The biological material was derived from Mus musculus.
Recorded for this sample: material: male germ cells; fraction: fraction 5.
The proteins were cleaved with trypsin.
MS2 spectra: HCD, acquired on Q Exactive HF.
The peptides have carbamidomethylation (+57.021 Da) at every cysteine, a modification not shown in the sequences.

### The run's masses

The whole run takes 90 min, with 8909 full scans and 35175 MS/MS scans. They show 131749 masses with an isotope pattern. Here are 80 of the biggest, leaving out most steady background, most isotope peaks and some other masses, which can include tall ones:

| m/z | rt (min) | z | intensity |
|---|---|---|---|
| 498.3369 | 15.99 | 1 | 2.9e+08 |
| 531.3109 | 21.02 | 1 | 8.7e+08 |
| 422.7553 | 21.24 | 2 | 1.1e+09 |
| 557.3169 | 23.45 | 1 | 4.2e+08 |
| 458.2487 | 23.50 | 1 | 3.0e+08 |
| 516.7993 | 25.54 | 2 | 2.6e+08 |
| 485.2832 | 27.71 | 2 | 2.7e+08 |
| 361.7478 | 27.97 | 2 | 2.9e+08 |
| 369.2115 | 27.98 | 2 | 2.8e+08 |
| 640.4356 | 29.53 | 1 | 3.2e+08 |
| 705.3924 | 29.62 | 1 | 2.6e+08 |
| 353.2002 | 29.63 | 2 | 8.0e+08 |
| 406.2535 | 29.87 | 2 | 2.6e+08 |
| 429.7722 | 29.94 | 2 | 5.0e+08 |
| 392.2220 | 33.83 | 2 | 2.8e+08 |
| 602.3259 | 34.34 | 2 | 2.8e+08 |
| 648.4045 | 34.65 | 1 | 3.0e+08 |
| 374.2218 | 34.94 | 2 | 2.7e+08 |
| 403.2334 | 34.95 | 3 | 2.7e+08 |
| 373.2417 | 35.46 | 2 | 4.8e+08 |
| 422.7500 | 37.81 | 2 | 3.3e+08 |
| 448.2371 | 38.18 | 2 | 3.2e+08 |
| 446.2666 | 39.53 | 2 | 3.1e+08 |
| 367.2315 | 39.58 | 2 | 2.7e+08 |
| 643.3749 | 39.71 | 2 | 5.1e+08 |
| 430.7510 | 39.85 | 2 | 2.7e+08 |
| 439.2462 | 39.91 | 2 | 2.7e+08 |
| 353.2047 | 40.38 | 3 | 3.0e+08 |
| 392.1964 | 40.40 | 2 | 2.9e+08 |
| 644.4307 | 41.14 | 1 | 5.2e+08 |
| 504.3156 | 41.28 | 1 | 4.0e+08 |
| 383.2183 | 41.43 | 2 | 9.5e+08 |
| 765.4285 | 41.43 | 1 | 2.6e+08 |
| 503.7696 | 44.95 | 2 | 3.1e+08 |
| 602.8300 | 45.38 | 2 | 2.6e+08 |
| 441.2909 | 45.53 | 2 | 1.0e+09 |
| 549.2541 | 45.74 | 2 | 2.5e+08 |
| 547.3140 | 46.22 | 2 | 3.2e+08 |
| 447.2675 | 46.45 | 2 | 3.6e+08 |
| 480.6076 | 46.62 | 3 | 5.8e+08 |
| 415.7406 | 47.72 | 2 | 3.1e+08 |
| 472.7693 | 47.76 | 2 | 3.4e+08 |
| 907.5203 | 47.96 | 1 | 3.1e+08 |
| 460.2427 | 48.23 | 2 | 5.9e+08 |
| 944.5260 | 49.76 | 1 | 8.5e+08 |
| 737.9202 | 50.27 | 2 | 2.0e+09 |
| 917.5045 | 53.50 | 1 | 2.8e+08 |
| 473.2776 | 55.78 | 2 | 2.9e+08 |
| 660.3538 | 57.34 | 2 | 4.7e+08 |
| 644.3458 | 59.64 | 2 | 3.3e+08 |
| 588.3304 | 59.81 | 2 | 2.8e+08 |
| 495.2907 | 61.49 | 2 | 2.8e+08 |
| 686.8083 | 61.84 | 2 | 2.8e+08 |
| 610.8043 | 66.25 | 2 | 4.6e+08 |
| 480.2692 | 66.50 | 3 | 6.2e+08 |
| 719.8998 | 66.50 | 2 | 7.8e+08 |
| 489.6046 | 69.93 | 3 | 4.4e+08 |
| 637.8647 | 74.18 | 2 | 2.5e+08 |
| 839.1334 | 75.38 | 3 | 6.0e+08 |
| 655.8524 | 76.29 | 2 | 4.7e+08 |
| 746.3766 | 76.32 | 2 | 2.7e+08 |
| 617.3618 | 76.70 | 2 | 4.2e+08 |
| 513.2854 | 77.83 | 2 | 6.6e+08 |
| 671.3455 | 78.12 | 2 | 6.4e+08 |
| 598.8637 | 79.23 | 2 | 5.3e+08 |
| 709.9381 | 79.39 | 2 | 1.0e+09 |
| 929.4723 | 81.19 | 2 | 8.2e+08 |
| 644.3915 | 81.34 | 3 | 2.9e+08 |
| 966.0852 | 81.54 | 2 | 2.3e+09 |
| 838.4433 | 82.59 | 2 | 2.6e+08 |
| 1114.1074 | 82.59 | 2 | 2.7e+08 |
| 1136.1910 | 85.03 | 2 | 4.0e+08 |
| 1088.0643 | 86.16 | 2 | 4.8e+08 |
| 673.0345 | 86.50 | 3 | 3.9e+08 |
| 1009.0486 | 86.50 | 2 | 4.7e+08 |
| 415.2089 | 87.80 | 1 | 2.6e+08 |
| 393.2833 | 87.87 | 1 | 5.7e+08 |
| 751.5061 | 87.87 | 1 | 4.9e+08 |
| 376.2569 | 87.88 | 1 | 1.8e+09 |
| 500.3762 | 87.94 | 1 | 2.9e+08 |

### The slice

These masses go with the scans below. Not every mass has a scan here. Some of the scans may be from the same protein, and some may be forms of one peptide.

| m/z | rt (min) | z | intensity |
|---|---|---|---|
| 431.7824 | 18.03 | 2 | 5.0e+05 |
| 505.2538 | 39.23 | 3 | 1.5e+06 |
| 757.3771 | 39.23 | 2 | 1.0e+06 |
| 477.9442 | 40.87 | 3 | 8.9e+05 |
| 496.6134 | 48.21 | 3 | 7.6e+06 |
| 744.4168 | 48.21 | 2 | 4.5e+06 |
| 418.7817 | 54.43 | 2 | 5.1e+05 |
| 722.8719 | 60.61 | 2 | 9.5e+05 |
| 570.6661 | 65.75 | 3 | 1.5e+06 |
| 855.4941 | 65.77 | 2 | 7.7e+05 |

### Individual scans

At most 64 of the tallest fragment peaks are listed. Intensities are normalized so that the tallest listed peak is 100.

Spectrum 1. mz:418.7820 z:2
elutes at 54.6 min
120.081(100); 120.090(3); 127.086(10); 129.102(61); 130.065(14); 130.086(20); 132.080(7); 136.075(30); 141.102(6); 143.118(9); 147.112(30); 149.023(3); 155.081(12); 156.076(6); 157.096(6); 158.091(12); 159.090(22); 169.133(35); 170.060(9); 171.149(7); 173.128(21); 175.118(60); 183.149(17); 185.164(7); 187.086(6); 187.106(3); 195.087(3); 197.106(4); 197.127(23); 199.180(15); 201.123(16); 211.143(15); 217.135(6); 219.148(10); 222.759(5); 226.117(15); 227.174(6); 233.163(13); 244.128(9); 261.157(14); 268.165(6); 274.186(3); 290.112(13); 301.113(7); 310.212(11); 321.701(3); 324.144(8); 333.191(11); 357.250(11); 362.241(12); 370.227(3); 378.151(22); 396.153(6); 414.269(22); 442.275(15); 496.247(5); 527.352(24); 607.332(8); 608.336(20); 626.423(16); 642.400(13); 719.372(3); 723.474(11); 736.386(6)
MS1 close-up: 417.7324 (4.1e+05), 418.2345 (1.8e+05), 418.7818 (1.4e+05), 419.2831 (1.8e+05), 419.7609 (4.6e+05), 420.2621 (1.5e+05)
Assignments: 129.102 is y1-H2O, 130.086 is y1-NH3, 147.112 is y1, 183.149 is a2, 211.143 is b2, 268.165 is int IGP, 310.212 is b3, 357.250 is y3, 362.241 is y7²⁺, 414.269 is y4, 527.352 is y5, 626.423 is y6, 723.474 is y7
Interpretation: IPVIGPLK - high, 99%
Protein: Lysosomal phospholipase A and acyltransferase (Pla2g15, Q8VEB4)

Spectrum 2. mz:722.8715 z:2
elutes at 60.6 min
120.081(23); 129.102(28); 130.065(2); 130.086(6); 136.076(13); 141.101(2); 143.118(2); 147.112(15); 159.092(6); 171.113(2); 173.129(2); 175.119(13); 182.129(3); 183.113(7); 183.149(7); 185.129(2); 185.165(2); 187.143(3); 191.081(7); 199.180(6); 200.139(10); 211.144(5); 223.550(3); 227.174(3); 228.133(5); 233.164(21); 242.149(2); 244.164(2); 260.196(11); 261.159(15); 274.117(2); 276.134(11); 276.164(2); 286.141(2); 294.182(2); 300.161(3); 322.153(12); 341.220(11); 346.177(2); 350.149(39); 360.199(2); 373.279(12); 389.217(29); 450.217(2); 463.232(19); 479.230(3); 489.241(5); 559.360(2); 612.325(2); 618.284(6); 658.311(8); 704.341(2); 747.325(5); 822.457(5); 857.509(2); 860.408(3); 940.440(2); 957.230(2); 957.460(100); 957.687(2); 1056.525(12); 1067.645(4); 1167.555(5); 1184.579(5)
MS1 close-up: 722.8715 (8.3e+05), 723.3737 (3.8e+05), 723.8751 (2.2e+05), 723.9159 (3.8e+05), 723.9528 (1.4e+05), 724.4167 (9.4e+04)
Assignments: 120.081 is Imm-F, 175.119 is y1, 183.149 is int PL-CO, 200.139 is int QV-CO, 211.144 is int PL, 228.133 is int QV, 233.164 is a2, 261.159 is b2, 276.134 is int FQ, 360.199 is y3, 389.217 is b3, 479.230 is y8²⁺, 489.241 is y4, 618.284 is y5, 747.325 is y6, 860.408 is y7, 940.440 is y8-NH3, 957.460 is y8, 1056.525 is y9, 1167.555 is y10-NH3, 1184.579 is y10
Interpretation: LFQVPLEEEGQR - high, 99%
Protein: Protein ECT2 (Ect2, Q07139)

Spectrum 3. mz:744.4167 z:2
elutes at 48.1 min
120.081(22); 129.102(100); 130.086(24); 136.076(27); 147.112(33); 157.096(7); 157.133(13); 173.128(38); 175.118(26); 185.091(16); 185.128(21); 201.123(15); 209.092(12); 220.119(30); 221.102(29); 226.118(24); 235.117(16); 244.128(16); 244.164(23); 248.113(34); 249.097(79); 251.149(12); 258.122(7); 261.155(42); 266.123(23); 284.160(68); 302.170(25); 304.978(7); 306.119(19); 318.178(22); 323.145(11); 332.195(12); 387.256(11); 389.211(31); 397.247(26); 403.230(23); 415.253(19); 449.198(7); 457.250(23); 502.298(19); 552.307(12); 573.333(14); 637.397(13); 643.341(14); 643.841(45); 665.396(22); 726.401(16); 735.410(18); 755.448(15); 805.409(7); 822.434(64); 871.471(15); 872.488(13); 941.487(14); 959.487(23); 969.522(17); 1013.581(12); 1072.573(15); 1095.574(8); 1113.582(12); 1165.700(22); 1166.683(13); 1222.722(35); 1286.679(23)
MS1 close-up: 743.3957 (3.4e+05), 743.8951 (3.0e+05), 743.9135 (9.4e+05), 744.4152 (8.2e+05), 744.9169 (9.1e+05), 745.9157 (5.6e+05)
Assignments: 129.102 is y1-H2O, 130.086 is y1-NH3, 147.112 is y1, 244.128 is y2-NH3, 248.113 is b2-H2O, 249.097 is b2-NH3, 261.155 is y2, 266.123 is b2, 306.119 is b3-NH3, 318.178 is y3, 323.145 is b3, 389.211 is y4, 397.247 is int PSIV, 502.298 is y5, 573.333 is y6, 735.410 is prec-H2O²⁺, 969.522 is b10-NH3, 1165.700 is y12, 1222.722 is y13
Interpretation: QHGPPSIVVAIAGNK - high, 99%
Protein: Ras-related protein Rab-22A (Rab22a, P35285)
Probable second peptide in the scan: ISTILHPSTYLNK/2 at m/z 743.92, with 201.123 is b2, 302.170 is b3, 415.253 is b4, 665.396 is b6, 822.434 is y7, 959.487 is y8, 1072.573 is y9

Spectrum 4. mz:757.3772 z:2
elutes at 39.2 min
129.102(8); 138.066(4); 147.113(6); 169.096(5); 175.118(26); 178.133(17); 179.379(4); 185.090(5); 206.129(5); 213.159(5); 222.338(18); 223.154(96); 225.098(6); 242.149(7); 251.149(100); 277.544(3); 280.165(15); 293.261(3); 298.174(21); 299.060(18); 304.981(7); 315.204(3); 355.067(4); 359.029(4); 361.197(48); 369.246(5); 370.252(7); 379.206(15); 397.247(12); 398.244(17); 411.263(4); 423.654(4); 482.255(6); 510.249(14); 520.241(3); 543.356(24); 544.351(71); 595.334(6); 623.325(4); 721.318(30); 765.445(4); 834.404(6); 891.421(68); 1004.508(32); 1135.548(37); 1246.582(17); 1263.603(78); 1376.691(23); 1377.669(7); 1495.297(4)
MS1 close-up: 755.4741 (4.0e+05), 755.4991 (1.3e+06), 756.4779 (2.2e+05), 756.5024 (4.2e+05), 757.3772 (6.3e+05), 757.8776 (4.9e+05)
Assignments: 175.118 is y1, 223.154 is a2, 242.149 is int LQ, 251.149 is b2, 361.197 is b3-H2O, 379.206 is b3, 482.255 is a4, 510.249 is b4, 520.241 is y5, 595.334 is a5, 623.325 is b5, 721.318 is y8, 834.404 is y9, 891.421 is y10, 1004.508 is y11, 1135.548 is y12, 1246.582 is y13-NH3, 1263.603 is y13, 1376.691 is y14
Interpretation: HLQMLGISGGGSSNR - high, 99%
Protein: Tetratricopeptide repeat protein 7A (Ttc7a, Q8BGB2)

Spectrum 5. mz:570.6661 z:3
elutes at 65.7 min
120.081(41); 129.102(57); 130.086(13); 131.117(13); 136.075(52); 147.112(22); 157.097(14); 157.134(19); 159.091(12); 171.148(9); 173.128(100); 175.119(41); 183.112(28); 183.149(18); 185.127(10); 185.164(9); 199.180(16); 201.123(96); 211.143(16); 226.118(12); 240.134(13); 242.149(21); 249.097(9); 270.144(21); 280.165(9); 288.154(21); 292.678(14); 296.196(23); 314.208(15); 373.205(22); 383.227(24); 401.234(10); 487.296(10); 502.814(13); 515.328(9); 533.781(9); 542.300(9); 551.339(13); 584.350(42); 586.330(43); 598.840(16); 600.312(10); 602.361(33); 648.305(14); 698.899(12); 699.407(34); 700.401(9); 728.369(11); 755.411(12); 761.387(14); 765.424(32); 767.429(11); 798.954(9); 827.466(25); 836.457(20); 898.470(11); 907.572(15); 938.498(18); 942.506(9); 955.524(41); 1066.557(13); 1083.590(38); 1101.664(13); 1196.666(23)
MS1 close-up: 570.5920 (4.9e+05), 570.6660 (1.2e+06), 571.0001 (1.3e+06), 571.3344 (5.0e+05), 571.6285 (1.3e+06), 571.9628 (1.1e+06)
Assignments: 129.102 is y1-H2O, 130.086 is y1-NH3, 147.112 is y1, 173.128 is a2, 183.112 is b2-H2O, 201.123 is b2, 242.149 is int LQ, 270.144 is int SLS-H2O, 288.154 is int SLS, 296.196 is b3-H2O, 314.208 is b3, 373.205 is y3, 383.227 is b4-H2O, 401.234 is b4, 533.781 is y9-NH3²⁺, 542.300 is y9²⁺, 586.330 is y5, 598.840 is y10²⁺, 698.899 is y12²⁺, 699.407 is y6, 798.954 is y14²⁺, 827.466 is y7, 938.498 is y8-NH3, 955.524 is y8, 1066.557 is y9-NH3, 1083.590 is y9, 1196.666 is y10
Interpretation: ISLSILQQQLGRPEK - high, 99%
Protein: General transcription factor IIIC, polypeptide 3 (Gtf3c3, Q3TMP1)
Probable second peptide in the scan: EVNKFQMAYSNLLR/3 at m/z 571.63, with 175.119 is y1, 515.328 is y4, 602.361 is y5, 765.424 is y6, 836.457 is y7

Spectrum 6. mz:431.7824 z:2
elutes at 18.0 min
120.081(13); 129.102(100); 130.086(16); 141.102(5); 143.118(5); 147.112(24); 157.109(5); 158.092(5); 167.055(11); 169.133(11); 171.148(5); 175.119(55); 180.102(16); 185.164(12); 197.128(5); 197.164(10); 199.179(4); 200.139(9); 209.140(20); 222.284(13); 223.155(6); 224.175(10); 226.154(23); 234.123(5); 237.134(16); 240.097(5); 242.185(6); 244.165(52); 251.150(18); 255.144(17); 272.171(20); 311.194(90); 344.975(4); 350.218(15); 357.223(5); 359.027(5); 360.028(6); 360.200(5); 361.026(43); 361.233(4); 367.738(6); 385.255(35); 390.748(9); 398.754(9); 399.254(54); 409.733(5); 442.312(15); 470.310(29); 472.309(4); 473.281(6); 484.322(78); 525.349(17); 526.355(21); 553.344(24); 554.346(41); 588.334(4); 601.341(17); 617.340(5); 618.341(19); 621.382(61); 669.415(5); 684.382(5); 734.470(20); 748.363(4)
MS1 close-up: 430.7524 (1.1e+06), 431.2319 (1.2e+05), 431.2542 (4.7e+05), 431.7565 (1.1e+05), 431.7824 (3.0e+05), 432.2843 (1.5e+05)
Assignments: 157.109 is y1-H2O, 158.092 is y1-NH3, 175.119 is y1, 224.175 is b2-H2O, 242.185 is b2, 255.144 is y2-NH3, 272.171 is y2, 311.194 is y5²⁺, 350.218 is int LHV, 361.233 is b3-H2O, 367.738 is y6²⁺, 385.255 is y3, 484.322 is y4, 621.382 is y5, 734.470 is y6
Interpretation: KLHVIPR - high, 99%
Protein: U3 small nucleolar RNA-interacting protein 2 (Rrp9, Q91WM3)

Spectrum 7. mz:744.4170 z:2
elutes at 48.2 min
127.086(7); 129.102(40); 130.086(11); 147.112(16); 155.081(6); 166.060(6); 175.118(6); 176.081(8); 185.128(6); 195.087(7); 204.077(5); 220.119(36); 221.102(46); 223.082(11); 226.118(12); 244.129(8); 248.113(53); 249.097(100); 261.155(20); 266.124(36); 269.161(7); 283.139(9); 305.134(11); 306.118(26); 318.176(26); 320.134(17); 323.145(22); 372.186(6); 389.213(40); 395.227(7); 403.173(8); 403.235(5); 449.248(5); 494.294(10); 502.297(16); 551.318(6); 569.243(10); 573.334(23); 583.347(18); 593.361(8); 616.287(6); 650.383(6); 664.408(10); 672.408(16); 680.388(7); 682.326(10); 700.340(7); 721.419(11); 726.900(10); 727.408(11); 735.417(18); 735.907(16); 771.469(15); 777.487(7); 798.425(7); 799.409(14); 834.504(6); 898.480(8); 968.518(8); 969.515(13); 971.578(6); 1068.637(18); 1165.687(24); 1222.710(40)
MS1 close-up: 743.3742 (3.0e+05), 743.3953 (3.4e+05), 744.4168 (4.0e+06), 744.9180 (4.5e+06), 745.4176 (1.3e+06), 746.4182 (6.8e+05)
Same precursor as scan 3 and at about the same time. Shared peaks include that scan's y1, y2, y3, y4, y5, y6, y12 and y13.
Assignments: 127.086 is int GP-CO, 129.102 is y1-H2O, 130.086 is y1-NH3, 147.112 is y1, 155.081 is int GP, 185.128 is int AI, 195.087 is int HG, 244.129 is y2-NH3, 248.113 is b2-H2O, 249.097 is b2-NH3, 261.155 is y2, 266.124 is b2, 305.134 is b3-H2O, 306.118 is b3-NH3, 318.176 is y3, 323.145 is b3, 372.186 is y4-NH3, 389.213 is y4, 395.227 is int PPSI, 403.173 is b4-NH3, 449.248 is b9-H2O²⁺, 494.294 is int PPSIV, 502.297 is y5, 573.334 is y6, 583.347 is y12²⁺, 593.361 is int PPSIVV, 680.388 is y14²⁺, 700.340 is b7-NH3, 735.417 is prec-H2O²⁺, 735.907 is prec-NH3²⁺, 771.469 is y8, 798.425 is b8-H2O, 799.409 is b8-NH3, 898.480 is b9-NH3, 969.515 is b10-NH3, 971.578 is y10, 1068.637 is y11, 1165.687 is y12, 1222.710 is y13
Interpretation: QHGPPSIVVAIAGNK - high, 99%
Protein: Ras-related protein Rab-22A (Rab22a, P35285)

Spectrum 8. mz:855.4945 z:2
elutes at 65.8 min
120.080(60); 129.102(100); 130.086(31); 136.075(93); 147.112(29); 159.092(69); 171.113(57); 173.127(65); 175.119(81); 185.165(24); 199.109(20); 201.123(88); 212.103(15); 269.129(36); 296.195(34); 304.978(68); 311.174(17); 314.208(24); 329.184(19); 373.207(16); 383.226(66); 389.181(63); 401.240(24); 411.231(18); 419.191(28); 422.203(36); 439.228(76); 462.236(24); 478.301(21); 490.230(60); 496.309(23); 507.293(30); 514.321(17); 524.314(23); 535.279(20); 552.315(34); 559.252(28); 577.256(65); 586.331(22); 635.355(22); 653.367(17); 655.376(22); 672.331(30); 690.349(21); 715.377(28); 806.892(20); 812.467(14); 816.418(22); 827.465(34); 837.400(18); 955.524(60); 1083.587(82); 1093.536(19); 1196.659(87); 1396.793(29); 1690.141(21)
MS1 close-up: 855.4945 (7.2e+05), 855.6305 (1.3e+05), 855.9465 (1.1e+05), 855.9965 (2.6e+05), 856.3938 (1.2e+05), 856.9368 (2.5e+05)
Same neutral mass as scan 5, in a different charge state and at about the same time. The peaks in common include scan 5's b4, y1, y3, y5, y7, y8, y9 and y10.
Assignments: 129.102 is y1-H2O, 130.086 is y1-NH3, 147.112 is y1, 173.127 is a2, 201.123 is b2, 296.195 is b3-H2O, 314.208 is b3, 373.207 is y3, 383.226 is b4-H2O, 401.240 is b4, 496.309 is b5-H2O, 514.321 is b5, 586.331 is y5, 655.376 is y11²⁺, 827.465 is y7, 955.524 is y8, 1083.587 is y9, 1196.659 is y10, 1396.793 is y12
Interpretation: ISLSILQQQLGRPEK - high, 99%
Protein: General transcription factor IIIC, polypeptide 3 (Gtf3c3, Q3TMP1)

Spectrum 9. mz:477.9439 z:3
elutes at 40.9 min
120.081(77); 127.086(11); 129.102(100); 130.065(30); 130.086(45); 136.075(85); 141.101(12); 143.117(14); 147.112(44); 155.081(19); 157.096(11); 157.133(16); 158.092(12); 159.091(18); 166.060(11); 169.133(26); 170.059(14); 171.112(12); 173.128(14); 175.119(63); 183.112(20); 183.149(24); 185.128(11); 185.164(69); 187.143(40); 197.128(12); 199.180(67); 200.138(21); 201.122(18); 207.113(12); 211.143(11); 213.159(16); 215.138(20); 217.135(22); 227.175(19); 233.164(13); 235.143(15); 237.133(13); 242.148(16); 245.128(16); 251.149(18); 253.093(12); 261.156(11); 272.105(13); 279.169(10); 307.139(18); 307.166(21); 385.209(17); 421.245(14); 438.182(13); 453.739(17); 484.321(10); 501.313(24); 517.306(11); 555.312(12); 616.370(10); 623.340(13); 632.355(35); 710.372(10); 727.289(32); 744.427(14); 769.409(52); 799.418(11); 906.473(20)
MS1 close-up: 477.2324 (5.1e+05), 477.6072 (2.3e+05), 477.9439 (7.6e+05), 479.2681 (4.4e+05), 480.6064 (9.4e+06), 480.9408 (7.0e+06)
Assignments: 158.092 is y1-NH3, 175.119 is y1, 185.164 is a2, 213.159 is b2, 385.209 is y7²⁺, 453.739 is y8²⁺, 501.313 is y5, 632.355 is y6, 769.409 is y7, 906.473 is y8
Interpretation: LVTLVHHMGGVIR - high, 99%
Protein: Protein ECT2 (Ect2, Q07139)

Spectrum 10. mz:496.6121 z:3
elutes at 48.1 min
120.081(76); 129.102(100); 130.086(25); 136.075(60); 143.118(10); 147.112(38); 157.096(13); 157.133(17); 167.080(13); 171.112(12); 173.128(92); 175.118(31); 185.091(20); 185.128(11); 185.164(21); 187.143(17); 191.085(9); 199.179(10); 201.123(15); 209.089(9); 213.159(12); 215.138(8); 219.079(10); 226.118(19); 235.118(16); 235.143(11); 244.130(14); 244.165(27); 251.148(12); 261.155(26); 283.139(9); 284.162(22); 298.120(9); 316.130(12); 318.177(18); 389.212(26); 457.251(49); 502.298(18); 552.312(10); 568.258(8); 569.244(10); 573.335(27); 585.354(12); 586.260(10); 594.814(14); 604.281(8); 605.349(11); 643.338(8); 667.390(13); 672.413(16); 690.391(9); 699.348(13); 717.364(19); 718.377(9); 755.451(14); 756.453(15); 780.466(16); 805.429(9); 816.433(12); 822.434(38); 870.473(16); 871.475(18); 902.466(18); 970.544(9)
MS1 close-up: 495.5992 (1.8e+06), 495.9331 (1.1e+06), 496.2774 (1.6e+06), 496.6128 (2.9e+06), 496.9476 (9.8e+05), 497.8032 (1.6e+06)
The same neutral mass as scan 3, in a different charge state and at about the same time. Recurring here: that scan's y1, y2, y3, y4, y5 and y6.
Assignments: 129.102 is y1-H2O, 130.086 is y1-NH3, 147.112 is y1, 244.130 is y2-NH3, 261.155 is y2, 318.177 is y3, 389.212 is y4, 502.298 is y5, 573.335 is y6, 604.281 is b6, 699.348 is b7-H2O, 717.364 is b7, 816.433 is b8
Interpretation: QHGPPSIVVAIAGNK - high, 99%
Protein: Ras-related protein Rab-22A (Rab22a, P35285)

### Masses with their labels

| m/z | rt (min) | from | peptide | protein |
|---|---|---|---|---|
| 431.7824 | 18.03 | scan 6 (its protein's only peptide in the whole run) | KLHVIPR | Rrp9 (rests on one peptide) |
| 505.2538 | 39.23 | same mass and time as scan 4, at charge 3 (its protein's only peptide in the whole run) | HLQMLGISGGGSSNR | Ttc7a (rests on one peptide) |
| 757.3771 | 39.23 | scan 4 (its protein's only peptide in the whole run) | HLQMLGISGGGSSNR | Ttc7a (rests on one peptide) |
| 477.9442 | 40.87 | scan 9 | LVTLVHHMGGVIR | Ect2 |
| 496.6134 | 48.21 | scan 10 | QHGPPSIVVAIAGNK | Rab22a |
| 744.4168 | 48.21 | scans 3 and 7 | QHGPPSIVVAIAGNK | Rab22a |
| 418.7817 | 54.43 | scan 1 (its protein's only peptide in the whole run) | IPVIGPLK | Pla2g15 (rests on one peptide) |
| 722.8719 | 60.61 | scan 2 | LFQVPLEEEGQR | Ect2 |
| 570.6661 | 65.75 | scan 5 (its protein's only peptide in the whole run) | ISLSILQQQLGRPEK | Gtf3c3 (rests on one peptide) |
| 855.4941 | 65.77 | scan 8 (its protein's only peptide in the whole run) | ISLSILQQQLGRPEK | Gtf3c3 (rests on one peptide) |

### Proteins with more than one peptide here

- Scans 2 and 9: 2 peptides of Protein ECT2 (Ect2, Q07139). These scans cover residues 195-207 and 477-488 of its 913 residues.